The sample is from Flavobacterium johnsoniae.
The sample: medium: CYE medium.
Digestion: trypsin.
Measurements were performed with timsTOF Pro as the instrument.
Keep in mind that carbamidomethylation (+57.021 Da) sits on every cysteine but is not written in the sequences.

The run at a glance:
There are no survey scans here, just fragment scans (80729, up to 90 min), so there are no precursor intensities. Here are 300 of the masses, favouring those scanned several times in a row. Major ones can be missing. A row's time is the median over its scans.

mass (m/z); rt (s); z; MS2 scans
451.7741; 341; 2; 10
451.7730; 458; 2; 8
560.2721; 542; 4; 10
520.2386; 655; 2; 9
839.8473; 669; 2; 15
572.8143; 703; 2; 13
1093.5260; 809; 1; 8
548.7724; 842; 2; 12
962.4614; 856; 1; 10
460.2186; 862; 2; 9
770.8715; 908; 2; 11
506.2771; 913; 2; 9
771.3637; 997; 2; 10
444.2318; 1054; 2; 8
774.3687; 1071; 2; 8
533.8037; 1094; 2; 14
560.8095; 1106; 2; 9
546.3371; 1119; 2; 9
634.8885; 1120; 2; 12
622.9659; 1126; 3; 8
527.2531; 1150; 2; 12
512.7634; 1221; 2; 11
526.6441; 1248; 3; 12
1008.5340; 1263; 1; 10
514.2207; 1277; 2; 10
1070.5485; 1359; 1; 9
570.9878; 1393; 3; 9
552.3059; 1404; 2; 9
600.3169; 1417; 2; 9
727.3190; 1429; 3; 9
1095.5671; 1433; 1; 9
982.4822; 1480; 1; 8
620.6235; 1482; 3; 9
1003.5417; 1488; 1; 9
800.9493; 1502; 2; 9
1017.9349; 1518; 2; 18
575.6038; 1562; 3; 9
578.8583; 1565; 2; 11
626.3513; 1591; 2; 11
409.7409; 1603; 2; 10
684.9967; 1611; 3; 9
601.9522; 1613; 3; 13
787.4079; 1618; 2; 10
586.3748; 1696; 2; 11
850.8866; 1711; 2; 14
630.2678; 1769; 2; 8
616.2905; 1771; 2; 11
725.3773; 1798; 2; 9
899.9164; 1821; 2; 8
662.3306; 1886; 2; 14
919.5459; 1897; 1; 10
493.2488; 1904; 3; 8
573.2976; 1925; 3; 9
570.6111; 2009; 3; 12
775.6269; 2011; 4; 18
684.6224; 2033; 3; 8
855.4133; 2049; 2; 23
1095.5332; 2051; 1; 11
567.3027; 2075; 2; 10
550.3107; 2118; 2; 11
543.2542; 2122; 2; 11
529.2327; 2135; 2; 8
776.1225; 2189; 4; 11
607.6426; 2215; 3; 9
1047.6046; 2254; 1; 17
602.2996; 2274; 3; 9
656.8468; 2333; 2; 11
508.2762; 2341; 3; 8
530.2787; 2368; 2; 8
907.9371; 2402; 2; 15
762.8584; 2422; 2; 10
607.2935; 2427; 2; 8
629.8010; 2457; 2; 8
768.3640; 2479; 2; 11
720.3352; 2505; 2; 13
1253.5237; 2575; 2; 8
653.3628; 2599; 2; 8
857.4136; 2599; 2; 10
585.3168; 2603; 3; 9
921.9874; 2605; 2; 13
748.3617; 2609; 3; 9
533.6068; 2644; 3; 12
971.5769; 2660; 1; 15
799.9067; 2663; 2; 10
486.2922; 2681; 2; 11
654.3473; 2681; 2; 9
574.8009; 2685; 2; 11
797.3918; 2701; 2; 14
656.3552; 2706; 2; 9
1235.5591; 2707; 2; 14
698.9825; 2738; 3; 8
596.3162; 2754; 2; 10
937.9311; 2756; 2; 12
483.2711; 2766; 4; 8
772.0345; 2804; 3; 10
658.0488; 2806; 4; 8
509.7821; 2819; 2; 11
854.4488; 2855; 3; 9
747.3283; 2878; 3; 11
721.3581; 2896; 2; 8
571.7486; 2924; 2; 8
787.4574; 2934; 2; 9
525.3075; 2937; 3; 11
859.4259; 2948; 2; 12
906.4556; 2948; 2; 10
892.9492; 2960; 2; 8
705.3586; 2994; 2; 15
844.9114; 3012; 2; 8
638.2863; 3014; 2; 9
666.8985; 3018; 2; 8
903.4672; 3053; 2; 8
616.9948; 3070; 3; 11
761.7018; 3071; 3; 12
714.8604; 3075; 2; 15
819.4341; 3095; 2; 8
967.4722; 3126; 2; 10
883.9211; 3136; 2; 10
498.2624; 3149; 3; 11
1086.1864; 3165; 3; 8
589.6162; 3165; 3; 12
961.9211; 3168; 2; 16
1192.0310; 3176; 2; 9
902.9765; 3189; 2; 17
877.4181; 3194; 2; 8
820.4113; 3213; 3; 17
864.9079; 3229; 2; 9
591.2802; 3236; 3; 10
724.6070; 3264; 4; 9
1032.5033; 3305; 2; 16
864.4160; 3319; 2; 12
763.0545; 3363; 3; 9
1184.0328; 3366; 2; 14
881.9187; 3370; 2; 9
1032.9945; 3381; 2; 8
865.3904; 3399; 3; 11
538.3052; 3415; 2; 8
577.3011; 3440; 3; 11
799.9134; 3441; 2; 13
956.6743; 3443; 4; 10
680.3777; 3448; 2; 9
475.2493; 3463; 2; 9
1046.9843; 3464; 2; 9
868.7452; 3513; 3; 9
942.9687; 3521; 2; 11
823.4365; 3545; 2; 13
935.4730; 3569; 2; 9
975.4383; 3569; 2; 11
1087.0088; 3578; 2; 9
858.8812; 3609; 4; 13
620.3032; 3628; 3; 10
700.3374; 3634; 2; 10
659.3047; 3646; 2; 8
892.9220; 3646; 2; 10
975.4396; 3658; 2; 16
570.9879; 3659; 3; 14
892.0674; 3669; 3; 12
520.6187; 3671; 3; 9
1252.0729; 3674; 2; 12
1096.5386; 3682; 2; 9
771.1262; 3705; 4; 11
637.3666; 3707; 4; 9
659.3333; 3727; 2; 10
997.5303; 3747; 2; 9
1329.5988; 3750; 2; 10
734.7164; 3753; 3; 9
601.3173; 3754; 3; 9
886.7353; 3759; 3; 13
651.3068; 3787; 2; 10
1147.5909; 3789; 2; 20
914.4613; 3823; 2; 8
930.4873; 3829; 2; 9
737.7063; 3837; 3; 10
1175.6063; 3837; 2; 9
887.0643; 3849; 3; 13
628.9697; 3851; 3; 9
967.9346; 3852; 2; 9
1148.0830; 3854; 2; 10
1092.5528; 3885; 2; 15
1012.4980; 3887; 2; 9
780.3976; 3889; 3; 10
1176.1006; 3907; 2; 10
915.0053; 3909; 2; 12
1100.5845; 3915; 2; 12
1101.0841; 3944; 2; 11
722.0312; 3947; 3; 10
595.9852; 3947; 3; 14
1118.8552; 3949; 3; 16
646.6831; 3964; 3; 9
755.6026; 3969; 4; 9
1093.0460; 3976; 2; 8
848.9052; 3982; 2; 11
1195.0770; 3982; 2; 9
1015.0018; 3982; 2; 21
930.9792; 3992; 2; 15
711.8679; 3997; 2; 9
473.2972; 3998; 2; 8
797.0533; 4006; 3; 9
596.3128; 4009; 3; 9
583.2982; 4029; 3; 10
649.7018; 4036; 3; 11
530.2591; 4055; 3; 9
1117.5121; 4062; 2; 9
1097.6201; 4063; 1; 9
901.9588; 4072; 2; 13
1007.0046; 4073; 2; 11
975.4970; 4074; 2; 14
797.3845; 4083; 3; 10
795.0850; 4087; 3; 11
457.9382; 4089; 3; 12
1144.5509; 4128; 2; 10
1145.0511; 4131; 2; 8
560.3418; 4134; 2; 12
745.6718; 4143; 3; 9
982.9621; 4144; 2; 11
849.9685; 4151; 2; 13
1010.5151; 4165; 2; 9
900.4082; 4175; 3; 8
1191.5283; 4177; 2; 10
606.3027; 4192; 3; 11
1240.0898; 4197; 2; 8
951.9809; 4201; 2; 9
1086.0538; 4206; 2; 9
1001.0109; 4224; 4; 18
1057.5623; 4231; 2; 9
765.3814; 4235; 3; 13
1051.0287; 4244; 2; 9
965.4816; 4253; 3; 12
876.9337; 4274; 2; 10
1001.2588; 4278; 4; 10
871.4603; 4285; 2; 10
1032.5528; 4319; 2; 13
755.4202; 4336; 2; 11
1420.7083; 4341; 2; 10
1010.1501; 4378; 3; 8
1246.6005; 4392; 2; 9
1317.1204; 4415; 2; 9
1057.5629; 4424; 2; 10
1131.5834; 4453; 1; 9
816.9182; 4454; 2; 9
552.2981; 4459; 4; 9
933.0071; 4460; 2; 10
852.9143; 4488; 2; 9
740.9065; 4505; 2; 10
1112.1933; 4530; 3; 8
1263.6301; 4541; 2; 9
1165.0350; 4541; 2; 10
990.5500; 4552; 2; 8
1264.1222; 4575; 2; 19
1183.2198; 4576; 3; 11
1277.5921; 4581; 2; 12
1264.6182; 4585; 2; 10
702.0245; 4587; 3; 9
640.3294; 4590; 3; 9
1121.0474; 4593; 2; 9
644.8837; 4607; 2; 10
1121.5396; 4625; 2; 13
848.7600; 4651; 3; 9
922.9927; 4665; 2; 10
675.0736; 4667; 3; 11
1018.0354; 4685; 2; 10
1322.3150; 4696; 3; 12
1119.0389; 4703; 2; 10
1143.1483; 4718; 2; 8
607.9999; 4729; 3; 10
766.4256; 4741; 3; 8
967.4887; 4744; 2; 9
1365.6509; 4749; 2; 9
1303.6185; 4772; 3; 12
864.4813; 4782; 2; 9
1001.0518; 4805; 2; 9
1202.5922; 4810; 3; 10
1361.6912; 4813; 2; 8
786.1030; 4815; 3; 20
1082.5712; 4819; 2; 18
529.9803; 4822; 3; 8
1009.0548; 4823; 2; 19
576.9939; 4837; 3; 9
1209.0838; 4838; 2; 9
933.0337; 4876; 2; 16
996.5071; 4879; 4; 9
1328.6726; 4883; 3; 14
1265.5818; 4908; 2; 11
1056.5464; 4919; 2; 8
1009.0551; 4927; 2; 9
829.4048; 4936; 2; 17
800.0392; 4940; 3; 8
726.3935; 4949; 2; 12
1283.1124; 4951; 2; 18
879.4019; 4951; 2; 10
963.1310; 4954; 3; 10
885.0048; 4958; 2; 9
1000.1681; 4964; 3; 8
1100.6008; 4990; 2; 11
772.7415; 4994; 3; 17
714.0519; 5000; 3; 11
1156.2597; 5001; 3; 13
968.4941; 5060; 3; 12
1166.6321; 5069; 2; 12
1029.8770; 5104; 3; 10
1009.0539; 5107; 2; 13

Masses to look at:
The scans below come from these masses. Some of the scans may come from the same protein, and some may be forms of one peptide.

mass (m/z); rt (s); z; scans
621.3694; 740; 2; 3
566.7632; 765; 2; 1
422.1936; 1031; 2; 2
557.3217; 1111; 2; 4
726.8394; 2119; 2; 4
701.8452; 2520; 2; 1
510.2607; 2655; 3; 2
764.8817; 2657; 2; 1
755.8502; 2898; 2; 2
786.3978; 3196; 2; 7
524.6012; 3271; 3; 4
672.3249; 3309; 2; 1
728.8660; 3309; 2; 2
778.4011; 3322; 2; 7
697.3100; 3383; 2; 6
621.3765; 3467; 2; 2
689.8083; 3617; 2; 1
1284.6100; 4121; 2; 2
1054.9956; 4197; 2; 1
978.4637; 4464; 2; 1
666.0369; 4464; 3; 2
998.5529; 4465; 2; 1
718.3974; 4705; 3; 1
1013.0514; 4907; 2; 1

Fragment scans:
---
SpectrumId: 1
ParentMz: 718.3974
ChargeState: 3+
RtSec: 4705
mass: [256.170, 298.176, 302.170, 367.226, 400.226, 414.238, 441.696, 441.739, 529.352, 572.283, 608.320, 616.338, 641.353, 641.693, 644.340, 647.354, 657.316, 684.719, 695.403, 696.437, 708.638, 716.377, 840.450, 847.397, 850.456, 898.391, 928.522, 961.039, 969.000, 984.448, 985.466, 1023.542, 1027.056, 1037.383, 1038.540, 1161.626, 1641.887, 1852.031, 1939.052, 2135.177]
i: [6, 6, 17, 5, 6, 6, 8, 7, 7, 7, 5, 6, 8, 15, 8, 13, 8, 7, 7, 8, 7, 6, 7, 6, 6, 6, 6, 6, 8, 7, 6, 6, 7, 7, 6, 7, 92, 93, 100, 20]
Matches:
- TLSPIPLAEAASWDLEAIKK - fairly confident
Source protein: a variant or close relative of beta-glucosidase (SAMN05444388_11717, A0A1M5VEF9)
Assignments: {"int. LSP": 298.176, "b3": 302.170, "y11^2": 616.338, "y19^3": 684.719, "y13^2": 716.377, "y15": 1641.887, "y17": 1852.031, "y18": 1939.052}

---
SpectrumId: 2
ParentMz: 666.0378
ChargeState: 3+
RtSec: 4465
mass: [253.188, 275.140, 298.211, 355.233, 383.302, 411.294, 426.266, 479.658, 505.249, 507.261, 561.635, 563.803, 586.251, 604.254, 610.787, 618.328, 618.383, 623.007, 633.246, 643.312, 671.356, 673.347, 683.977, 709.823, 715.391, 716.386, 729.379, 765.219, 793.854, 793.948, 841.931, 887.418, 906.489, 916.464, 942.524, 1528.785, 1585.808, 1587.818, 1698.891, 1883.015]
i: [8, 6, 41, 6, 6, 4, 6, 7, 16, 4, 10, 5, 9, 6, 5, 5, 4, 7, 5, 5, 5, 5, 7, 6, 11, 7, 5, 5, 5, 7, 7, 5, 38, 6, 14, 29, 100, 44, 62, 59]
Matches:
- IALIGALANDKNSPLGSWR - confident
Source protein: beta-glucosidase (SAMN05444388_11717, A0A1M5VEF9)
Assignments: {"b3": 298.211, "int. ALIG": 355.233, "a4": 383.302, "b4": 411.294, "y4": 505.249, "y5": 618.328, "y6": 715.391, "y13^2": 729.379, "y17^2": 906.489, "y8": 916.464, "y14": 1528.785, "y15": 1585.808, "y16": 1698.891, "y18": 1883.015}

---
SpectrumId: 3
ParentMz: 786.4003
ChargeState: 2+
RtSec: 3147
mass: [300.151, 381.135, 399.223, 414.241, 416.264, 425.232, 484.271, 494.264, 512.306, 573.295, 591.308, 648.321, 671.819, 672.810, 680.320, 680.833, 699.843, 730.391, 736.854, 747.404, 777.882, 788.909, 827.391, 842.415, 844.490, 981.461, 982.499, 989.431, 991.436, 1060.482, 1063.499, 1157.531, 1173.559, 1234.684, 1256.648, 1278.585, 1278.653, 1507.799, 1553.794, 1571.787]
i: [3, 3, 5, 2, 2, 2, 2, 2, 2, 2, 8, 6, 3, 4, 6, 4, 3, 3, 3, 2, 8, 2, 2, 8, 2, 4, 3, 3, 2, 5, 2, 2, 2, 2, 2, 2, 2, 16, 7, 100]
Matches:
- VLADLAM[Oxidation]NHPEAFK - confident
Source protein: Large ribosomal subunit protein bL20 (rplT, A5FP04)
Assignments: {"b4": 399.223, "y4": 494.264, "b5": 512.306, "y5-18": 573.295, "y5": 591.308, "y12-64^2": 648.321, "y12-17^2": 671.819, "y12^2": 680.320, "b7": 730.391, "y13^2": 736.854, "parent-17^2": 777.882, "b8-17": 827.391, "y7": 842.415, "y9": 1060.482, "y10": 1173.559, "parent": 1571.787}

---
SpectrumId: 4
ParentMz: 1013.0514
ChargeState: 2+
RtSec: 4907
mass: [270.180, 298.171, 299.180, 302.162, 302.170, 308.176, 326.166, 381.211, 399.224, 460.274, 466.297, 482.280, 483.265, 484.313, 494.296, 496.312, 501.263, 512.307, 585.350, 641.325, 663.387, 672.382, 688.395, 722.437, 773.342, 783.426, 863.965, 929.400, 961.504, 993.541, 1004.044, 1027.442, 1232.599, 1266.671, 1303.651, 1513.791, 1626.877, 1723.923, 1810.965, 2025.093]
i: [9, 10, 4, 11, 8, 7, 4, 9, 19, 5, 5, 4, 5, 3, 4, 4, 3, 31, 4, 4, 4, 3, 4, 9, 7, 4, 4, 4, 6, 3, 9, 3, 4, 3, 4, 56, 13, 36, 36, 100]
Compared with scan 1, the neutral mass is about 128.08 Da lighter. Shared peaks include that scan's b3. Moved by the same mass: scan 1's y15 to 1513.791 (y14 here), y17 to 1723.923 (y16 here), y18 to 1810.965 (y17 here).
Matches:
- TLSPIPLAEAASWDLEAIK - confident
Source protein: beta-glucosidase (SAMN05444388_11717, A0A1M5VEF9)
Assignments: {"b3": 302.170, "b4-18": 381.211, "b4": 399.224, "y4": 460.274, "a5": 484.313, "b5-18": 494.296, "b5": 512.307, "y6": 688.395, "b7": 722.437, "y8": 961.504, "parent-18^2": 1004.044, "y11": 1232.599, "y12": 1303.651, "y14": 1513.791, "y15": 1626.877, "y16": 1723.923, "y17": 1810.965, "parent": 2025.093}

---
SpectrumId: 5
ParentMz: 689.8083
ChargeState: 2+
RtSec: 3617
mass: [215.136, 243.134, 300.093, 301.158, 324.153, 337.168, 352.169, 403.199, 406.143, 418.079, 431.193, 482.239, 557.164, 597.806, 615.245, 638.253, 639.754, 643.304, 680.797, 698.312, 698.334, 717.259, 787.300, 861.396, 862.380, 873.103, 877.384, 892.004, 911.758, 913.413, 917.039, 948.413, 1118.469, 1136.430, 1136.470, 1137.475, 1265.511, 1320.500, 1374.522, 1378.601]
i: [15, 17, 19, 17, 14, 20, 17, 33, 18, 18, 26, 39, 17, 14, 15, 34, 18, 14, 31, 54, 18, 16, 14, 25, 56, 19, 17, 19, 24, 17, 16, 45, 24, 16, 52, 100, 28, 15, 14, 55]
Matches:
- LEGMSYSQ[Deamidated]FMGK - confident
Source protein: Large ribosomal subunit protein bL20 (rplT, A5FP04)
Assignments: {"a2": 215.136, "b2": 243.134, "a4": 403.199, "b4": 431.193, "y4": 482.239, "parent-18^2": 680.797, "y6": 698.312, "y8": 948.413, "y10-18": 1118.469, "y10": 1136.470, "y11": 1265.511, "parent": 1378.601}

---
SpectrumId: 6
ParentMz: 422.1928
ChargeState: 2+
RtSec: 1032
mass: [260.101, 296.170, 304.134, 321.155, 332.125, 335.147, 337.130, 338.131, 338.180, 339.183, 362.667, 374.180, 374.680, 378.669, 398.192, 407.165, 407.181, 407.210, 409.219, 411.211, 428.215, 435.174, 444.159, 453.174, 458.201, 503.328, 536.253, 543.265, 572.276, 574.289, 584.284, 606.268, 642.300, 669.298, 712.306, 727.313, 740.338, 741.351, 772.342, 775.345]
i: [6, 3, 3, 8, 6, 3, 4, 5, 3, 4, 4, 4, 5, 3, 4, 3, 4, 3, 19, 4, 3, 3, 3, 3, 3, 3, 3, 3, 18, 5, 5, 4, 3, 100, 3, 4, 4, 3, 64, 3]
Matches:
- AMS[Dehydrated]YAYR - fairly confident
Source protein: Large ribosomal subunit protein bL20 (rplT, A5FP04)
Assignments: {"y5^2": 321.155, "y2": 338.180, "y3": 409.219, "b4": 435.174, "y4": 572.276, "y6": 772.342}

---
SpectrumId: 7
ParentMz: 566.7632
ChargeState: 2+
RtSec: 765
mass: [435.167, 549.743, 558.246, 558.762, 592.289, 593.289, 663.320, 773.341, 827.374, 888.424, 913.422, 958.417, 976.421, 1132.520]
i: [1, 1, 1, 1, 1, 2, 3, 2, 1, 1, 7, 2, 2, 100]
Matches:
- AMSYAYRDR - tentative
Source protein: Large ribosomal subunit protein bL20 (rplT, A5FP04), if the peptide is right
Assignments: {"b4-18": 435.167, "parent-17^2": 558.246, "y4-17": 592.289, "y5-17": 663.320, "y7-17": 913.422, "b8": 958.417, "parent": 1132.520}

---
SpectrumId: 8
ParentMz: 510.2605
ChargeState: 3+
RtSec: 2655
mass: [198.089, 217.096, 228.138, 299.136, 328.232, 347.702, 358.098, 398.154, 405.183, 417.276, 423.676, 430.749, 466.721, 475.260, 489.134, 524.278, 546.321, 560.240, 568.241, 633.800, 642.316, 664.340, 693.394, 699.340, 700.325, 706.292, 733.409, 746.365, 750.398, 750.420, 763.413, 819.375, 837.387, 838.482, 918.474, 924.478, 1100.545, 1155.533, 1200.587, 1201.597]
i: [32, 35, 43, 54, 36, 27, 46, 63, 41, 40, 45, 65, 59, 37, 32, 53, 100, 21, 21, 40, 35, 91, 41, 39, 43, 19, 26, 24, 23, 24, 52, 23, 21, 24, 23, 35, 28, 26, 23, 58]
Matches:
- INTTDFSGFEAAKK - fairly confident
Source protein: beta-glucosidase (SAMN05444388_11717, A0A1M5VEF9)
Assignments: {"b2": 228.138, "y3-18": 328.232, "y4": 417.276, "y5": 546.321, "y12-18^2": 642.316, "y6": 693.394, "y13-18^2": 699.340, "y7": 750.420, "y11": 1200.587}

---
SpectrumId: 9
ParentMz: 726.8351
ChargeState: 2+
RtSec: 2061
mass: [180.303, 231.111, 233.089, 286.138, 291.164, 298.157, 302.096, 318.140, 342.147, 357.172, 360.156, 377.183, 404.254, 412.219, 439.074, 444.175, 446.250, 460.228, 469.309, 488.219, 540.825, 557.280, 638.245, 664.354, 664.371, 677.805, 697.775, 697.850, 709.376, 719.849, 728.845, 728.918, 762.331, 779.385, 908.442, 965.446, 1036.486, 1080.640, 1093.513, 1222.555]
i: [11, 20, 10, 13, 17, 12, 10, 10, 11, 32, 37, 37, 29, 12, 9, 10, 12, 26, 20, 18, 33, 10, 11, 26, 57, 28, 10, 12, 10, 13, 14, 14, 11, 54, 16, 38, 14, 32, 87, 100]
Matches:
- VMEGAGEDPYLGSK - confident
Source protein: beta-glucosidase (SAMN05444388_11717, A0A1M5VEF9)
Assignments: {"y3": 291.164, "int. GED": 302.096, "b3-18": 342.147, "b3": 360.156, "y4": 404.254, "b5": 488.219, "y6": 664.371, "y7": 779.385, "y8": 908.442, "y9": 965.446, "y10": 1036.486, "y11": 1093.513, "y12": 1222.555}

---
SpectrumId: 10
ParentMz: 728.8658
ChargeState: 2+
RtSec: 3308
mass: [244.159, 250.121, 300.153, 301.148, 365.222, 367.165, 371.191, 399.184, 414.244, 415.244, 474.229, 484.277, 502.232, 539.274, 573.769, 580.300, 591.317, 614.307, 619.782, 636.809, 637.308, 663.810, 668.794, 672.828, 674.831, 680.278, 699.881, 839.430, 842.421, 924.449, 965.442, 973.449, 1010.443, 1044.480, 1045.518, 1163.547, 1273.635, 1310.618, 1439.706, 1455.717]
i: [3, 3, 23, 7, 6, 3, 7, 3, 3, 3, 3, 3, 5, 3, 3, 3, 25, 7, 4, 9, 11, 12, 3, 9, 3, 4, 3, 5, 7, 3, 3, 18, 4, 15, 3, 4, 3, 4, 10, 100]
Matches:
- LADLAMNHPEAFK - confident
Source protein: Large ribosomal subunit protein bL20 (rplT, A5FP04)
Assignments: {"b3": 300.153, "y3": 365.222, "int. ADLA": 371.191, "b5": 484.277, "b11-17^2": 573.769, "y5": 591.317, "y11^2": 636.809, "y11^2 13C": 637.308, "y12-17^2": 663.810, "y7": 842.421, "y8": 973.449, "y9": 1044.480, "b11": 1163.547, "b12": 1310.618}

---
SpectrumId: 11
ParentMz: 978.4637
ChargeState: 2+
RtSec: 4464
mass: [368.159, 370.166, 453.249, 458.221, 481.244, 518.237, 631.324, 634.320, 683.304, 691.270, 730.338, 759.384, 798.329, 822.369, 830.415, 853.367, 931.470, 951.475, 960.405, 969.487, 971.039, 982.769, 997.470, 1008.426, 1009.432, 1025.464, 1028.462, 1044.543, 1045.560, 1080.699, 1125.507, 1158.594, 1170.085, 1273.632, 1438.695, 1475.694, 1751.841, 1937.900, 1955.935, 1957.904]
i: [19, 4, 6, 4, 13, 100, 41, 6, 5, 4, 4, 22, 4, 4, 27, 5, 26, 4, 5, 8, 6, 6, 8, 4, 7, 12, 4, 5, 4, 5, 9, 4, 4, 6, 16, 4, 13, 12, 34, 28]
Matches:
- GFYISDDNITAQLPDMR - confident
Source protein: DUF4421 domain-containing protein (SAMN05444388_108129, A0A1M5RFH8)
Assignments: {"b3": 368.159, "a4": 453.249, "b4": 481.244, "y4": 518.237, "y5": 631.324, "b6": 683.304, "y6": 759.384, "b7": 798.329, "y7": 830.415, "y8": 931.470, "a9": 997.470, "b9-17": 1008.426, "b9": 1025.464, "y9": 1044.543, "y10": 1158.594, "y11": 1273.632, "b13": 1438.695, "y13": 1475.694, "y15": 1751.841}

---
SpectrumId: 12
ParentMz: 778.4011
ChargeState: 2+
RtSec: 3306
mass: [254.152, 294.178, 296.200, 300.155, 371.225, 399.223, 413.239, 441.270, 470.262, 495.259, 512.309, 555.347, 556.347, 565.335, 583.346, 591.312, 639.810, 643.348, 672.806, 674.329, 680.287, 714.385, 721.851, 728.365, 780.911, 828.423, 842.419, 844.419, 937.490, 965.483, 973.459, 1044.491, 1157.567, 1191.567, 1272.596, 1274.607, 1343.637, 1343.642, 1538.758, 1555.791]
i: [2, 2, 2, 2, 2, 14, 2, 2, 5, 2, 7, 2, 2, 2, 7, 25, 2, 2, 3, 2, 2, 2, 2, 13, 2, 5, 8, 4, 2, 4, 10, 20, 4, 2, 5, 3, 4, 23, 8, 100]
Compared with scan 3, the neutral mass is about 16.00 Da lighter. The peaks in common include that scan's b4, b5, y5 and y7. Shifted by that mass: that scan's b7 to 714.385, y9 to 1044.491, y10 to 1157.567.
Matches:
- VLADLAMNHPEAFK - confident
Source protein: Large ribosomal subunit protein bL20 (rplT, A5FP04)
Assignments: {"y2": 294.178, "int. LAD": 300.155, "a4": 371.225, "b4": 399.223, "int. LADL": 413.239, "b5": 512.309, "a6": 555.347, "b6-18": 565.335, "b6": 583.346, "y5": 591.312, "b7": 714.385, "y6": 728.365, "b8": 828.423, "y7": 842.419, "a9": 937.490, "b9": 965.483, "y8": 973.459, "y9": 1044.491, "y10": 1157.567, "b11": 1191.567, "y11": 1272.596, "y12": 1343.642, "parent": 1555.791}

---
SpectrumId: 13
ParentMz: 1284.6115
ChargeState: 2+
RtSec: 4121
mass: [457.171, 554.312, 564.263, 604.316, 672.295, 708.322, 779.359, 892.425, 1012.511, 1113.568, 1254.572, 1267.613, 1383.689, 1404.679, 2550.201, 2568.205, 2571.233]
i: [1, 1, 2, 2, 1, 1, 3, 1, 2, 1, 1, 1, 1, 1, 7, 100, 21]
Matches:
- ITGSVYYLDTSNSFQIASGSQDSK - fairly confident
Source protein: DUF4421 domain-containing protein (SAMN05444388_108129, A0A1M5RFH8)
Assignments: {"y5": 564.263, "y7": 708.322, "y8": 779.359, "y9": 892.425, "b9": 1012.511, "b10": 1113.568, "y12": 1254.572}

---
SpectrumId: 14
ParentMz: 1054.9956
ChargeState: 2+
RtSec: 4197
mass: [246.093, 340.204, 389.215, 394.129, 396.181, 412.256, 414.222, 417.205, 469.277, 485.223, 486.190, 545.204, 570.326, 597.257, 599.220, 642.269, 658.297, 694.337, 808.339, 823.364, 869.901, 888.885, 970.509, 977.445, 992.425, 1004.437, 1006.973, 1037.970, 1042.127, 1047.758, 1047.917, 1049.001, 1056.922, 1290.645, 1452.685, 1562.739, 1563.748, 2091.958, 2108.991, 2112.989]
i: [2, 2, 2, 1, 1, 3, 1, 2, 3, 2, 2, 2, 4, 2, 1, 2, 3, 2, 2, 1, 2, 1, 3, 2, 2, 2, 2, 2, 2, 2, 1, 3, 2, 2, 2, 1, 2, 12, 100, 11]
Matches:
- VGQMNQYNGFWDVTGPAPK - fairly confident
Source protein: a variant or close relative of beta-glucosidase (SAMN05444388_11717, A0A1M5VEF9)
Assignments: {"y4": 412.256, "y5": 469.277, "y6": 570.326, "b6": 658.297, "y9": 970.509, "b9": 992.425, "y14-17": 1562.739, "y14-17 13C": 1563.748, "parent": 2108.991}

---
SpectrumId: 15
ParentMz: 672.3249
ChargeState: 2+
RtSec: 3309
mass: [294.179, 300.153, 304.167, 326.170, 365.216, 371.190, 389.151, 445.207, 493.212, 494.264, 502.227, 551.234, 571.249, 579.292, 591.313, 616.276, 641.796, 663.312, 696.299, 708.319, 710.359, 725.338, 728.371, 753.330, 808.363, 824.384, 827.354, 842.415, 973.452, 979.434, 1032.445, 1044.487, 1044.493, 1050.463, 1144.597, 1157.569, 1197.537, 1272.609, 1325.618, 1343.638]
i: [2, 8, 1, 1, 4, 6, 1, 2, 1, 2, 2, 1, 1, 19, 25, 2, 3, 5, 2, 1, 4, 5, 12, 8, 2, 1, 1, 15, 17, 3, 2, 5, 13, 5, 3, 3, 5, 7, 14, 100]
Against scan 10, the neutral mass is about 113.08 Da lighter. Recurring here: scan 10's y3, y5, y7, y8 and y9. Shifted by that mass: that scan's b5 to 371.190 (b4 here), b11 to 1050.463 (b10 here), b12 to 1197.537 (b11 here).
Matches:
- ADLAMNHPEAFK - confident
Source protein: Large ribosomal subunit protein bL20 (rplT, A5FP04)
Assignments: {"y2": 294.179, "b3": 300.153, "y3": 365.216, "b4": 371.190, "int. PEAF": 445.207, "y4": 494.264, "b5": 502.227, "y10^2": 579.292, "y5": 591.313, "b6": 616.276, "parent-18^2": 663.312, "y6-18": 710.359, "a7": 725.338, "y6": 728.371, "b7": 753.330, "y7": 842.415, "y8": 973.452, "b9": 979.434, "b10-18": 1032.445, "y9": 1044.493, "b10": 1050.463, "y10": 1157.569, "b11": 1197.537, "y11": 1272.609, "parent": 1343.638}

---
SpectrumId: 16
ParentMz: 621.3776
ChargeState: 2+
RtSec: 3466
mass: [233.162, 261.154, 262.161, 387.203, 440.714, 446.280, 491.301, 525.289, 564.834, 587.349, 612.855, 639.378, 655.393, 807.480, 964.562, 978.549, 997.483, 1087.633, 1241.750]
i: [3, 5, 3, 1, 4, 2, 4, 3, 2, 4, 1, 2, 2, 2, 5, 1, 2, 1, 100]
Matches:
- IFVNLIPNRR - fairly confident
Source protein: DUF4421 domain-containing protein (SAMN05444388_108129, A0A1M5RFH8)
Assignments: {"a2": 233.162, "y8^2": 491.301, "y4-17": 525.289, "y9^2": 564.834, "b5": 587.349, "parent-17^2": 612.855, "y5": 655.393, "y8-17": 964.562, "parent": 1241.750}

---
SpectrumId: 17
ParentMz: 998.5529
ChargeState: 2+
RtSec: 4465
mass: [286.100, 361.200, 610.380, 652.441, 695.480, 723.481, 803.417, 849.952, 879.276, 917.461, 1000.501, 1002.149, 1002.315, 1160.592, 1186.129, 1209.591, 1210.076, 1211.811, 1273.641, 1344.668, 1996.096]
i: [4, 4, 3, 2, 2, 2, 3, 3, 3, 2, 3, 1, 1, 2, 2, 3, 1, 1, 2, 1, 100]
Matches:
- IALIGALANDKNSPLGSWR - tentative
Source protein: beta-glucosidase (SAMN05444388_11717, A0A1M5VEF9), if the peptide is right
Assignments: {"y2": 361.200, "b7": 652.441, "a8": 695.480, "b8": 723.481, "y16^2": 849.952, "y11": 1273.641, "y12": 1344.668, "parent": 1996.096}

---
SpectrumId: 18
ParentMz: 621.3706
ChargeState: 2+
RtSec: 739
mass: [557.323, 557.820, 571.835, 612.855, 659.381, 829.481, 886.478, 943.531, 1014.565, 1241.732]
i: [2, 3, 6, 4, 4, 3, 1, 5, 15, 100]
Matches:
- VKANGIELNRK - confident
Source protein: Large ribosomal subunit protein bL20 (rplT, A5FP04)
Assignments: {"y10^2": 571.835, "parent-17^2": 612.855, "y5": 659.381, "y7": 829.481, "y8": 943.531, "y9": 1014.565, "parent": 1241.732}

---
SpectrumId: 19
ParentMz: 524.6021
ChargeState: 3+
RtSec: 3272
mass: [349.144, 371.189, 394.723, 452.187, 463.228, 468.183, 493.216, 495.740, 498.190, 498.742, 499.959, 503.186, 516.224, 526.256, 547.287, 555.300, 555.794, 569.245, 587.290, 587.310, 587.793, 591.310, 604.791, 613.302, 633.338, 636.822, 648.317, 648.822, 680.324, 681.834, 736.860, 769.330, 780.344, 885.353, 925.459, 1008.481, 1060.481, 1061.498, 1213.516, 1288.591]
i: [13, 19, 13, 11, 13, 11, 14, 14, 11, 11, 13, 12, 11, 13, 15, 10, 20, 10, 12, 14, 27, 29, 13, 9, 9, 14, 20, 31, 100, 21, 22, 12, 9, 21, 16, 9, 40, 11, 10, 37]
Same neutral mass as scan 3, at another charge, but 2 min later. Shared peaks include scan 3's y5, y9, y12^2 and y13^2.
Matches:
- VLADLAM[Oxidation]NHPEAFK - fairly confident
Source protein: Large ribosomal subunit protein bL20 (rplT, A5FP04)
Assignments: {"int. ADLA": 371.189, "y10^2": 587.290, "y5": 591.310, "y12-64^2": 648.317, "y12-64^2 13C": 648.822, "y12^2": 680.324, "y13^2": 736.860, "y9": 1060.481, "b10-17": 1061.498, "y11": 1288.591}

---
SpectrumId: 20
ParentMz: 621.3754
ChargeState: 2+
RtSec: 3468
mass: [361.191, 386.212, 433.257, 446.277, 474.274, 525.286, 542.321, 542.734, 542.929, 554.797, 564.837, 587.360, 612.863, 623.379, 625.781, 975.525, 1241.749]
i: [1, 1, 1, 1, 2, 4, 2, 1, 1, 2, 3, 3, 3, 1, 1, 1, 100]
Matches:
- IFVNLIPNRR - fairly confident
Source protein: DUF4421 domain-containing protein (SAMN05444388_108129, A0A1M5RFH8)
Assignments: {"y7-17^2": 433.257, "a4": 446.277, "b4": 474.274, "y4-17": 525.286, "y4": 542.321, "y9^2": 564.837, "b5": 587.360, "parent-17^2": 612.863, "parent": 1241.749}

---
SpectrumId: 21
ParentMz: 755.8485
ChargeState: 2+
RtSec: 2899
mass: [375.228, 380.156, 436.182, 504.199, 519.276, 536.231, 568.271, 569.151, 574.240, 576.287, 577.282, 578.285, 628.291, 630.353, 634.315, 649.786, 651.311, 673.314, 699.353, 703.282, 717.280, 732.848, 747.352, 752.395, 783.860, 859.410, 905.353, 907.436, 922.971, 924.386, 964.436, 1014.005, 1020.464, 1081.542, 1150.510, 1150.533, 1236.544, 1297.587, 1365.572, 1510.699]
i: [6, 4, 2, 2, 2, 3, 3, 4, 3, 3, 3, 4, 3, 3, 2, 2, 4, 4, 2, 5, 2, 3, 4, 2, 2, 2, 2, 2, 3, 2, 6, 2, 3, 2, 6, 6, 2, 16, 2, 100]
Matches:
- NVFWSHYSDVEK - fairly confident
Source protein: beta-glucosidase (SAMN05444388_11717, A0A1M5VEF9)
Assignments: {"y3": 375.228, "y5": 577.282, "y8": 964.436, "y9": 1150.510, "y10": 1297.587, "parent": 1510.699}

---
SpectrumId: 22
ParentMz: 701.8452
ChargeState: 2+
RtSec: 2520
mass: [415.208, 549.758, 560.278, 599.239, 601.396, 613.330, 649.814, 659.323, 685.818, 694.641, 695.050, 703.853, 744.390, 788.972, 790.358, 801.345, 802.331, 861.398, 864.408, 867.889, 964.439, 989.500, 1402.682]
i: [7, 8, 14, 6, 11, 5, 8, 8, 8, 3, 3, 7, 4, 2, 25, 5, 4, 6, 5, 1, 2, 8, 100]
Matches:
- NAVEKAMSYAYR - fairly confident
Source protein: Large ribosomal subunit protein bL20 (rplT, A5FP04)
Assignments: {"b6": 613.330, "y5": 659.323, "b7": 744.390, "y6": 790.358, "y7": 861.398, "y8": 989.500, "parent": 1402.682}

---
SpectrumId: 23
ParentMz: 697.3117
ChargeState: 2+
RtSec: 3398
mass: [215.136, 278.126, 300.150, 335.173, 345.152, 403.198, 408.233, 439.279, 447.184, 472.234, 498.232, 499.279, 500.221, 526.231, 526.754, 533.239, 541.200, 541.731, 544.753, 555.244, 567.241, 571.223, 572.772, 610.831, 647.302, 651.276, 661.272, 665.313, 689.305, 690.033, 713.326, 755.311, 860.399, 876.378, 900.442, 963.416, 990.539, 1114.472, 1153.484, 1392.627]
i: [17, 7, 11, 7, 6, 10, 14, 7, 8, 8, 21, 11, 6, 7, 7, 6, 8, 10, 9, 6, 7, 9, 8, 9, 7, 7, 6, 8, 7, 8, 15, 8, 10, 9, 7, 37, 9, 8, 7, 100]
Matches:
- LEGMSYSQFM[Oxidation]GK - fairly confident
Source protein: Large ribosomal subunit protein bL20 (rplT, A5FP04)
Assignments: {"a2": 215.136, "b3": 300.150, "y4": 498.232, "b5-18": 500.221, "y10-18^2": 567.241, "y6": 713.326, "y7": 876.378, "y8": 963.416}

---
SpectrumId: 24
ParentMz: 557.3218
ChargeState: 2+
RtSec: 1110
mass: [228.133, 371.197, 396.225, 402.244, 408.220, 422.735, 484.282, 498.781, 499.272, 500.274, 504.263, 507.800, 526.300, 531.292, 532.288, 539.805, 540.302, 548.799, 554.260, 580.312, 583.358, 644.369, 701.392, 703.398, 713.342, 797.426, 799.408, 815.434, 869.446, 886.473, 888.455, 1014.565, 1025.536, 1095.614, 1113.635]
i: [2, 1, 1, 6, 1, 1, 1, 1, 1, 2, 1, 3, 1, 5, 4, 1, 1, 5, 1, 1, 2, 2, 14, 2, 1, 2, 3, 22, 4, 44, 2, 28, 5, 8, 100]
Against scan 18, the neutral mass is about 128.10 Da lighter. Moved by the same mass: that scan's y5 to 531.292 (y4 here), y7 to 701.392 (y6 here), y8 to 815.434 (y7 here), y9 to 886.473 (y8 here).
Matches:
- VKANGIELNR - confident
Source protein: Large ribosomal subunit protein bL20 (rplT, A5FP04)
Assignments: {"int. LN": 228.133, "b4-17": 396.225, "y3": 402.244, "y7^2": 408.220, "y9-18^2": 498.781, "y9-17^2": 499.272, "y4": 531.292, "b6": 583.358, "y5": 644.369, "y6": 701.392, "y7-18": 797.426, "y7": 815.434, "y8-17": 869.446, "y8": 886.473, "y9": 1014.565, "parent": 1113.635}

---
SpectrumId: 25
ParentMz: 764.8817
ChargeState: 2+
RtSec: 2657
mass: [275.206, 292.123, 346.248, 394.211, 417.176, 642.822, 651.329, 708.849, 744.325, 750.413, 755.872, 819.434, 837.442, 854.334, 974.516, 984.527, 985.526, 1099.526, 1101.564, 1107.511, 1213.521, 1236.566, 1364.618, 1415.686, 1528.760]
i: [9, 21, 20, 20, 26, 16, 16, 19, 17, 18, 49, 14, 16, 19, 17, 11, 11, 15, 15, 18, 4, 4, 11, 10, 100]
Matches:
- INTTDFSGFEAAKK - confident
Source protein: beta-glucosidase (SAMN05444388_11717, A0A1M5VEF9)
Assignments: {"y2": 275.206, "y3": 346.248, "y12-17^2": 642.822, "y12^2": 651.329, "y7": 750.413, "parent-18^2": 755.872, "y8-18": 819.434, "y8": 837.442, "y9": 984.527, "y9 13C": 985.526, "y10": 1099.526, "b12-18": 1236.566, "y13": 1415.686, "parent": 1528.760}

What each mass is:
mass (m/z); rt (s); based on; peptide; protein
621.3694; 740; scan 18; VKANGIELNRK; rplT
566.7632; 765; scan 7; AMSYAYRDR (uncertain); rplT, if the peptide is right
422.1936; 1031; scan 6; AMS[Dehydrated]YAYR; rplT
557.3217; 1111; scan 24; VKANGIELNR; rplT
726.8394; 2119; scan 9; VMEGAGEDPYLGSK; beta-glucosidase (A0A1M5VEF9)
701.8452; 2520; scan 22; NAVEKAMSYAYR; rplT
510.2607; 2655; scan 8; INTTDFSGFEAAKK; beta-glucosidase (A0A1M5VEF9)
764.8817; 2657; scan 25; INTTDFSGFEAAKK; beta-glucosidase (A0A1M5VEF9)
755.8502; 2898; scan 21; NVFWSHYSDVEK; beta-glucosidase (A0A1M5VEF9)
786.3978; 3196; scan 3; VLADLAM[Oxidation]NHPEAFK; rplT
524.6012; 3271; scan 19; VLADLAM[Oxidation]NHPEAFK; rplT
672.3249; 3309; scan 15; ADLAMNHPEAFK; rplT
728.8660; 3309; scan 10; LADLAMNHPEAFK; rplT
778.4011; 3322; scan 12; VLADLAMNHPEAFK; rplT
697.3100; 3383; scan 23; LEGMSYSQFM[Oxidation]GK; rplT
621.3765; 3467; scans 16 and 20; IFVNLIPNRR; DUF4421 domain-containing protein (A0A1M5RFH8)
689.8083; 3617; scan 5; LEGMSYSQ[Deamidated]FMGK; rplT
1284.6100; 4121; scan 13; ITGSVYYLDTSNSFQIASGSQDSK; DUF4421 domain-containing protein (A0A1M5RFH8)
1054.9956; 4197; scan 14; VGQMNQYNGFWDVTGPAPK; a variant or close relative of beta-glucosidase (A0A1M5VEF9)
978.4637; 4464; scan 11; GFYISDDNITAQLPDMR; DUF4421 domain-containing protein (A0A1M5RFH8)
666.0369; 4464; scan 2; IALIGALANDKNSPLGSWR; beta-glucosidase (A0A1M5VEF9)
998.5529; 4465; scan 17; IALIGALANDKNSPLGSWR (uncertain); beta-glucosidase (A0A1M5VEF9), if the peptide is right
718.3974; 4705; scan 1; TLSPIPLAEAASWDLEAIKK; a variant or close relative of beta-glucosidase (A0A1M5VEF9)
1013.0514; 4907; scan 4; TLSPIPLAEAASWDLEAIK; beta-glucosidase (A0A1M5VEF9)

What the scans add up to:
- Scans 1, 2, 4, 8, 9, 14, 21 and 25: 7 peptides of beta-glucosidase (SAMN05444388_11717, A0A1M5VEF9) or of its close relatives. Scan 17 may belong here too.
- Scans 3, 5, 6, 10, 12, 15, 18, 19, 22, 23 and 24: 8 peptides of Large ribosomal subunit protein bL20 (rplT, A5FP04). These scans cover residues 37-48 and 71-107 of its 114 residues. Scan 7 may belong here too.
- Scans 11, 13, 16 and 20: 3 peptides of DUF4421 domain-containing protein (SAMN05444388_108129, A0A1M5RFH8). These scans cover residues 36-69 and 126-142 of its 312 residues.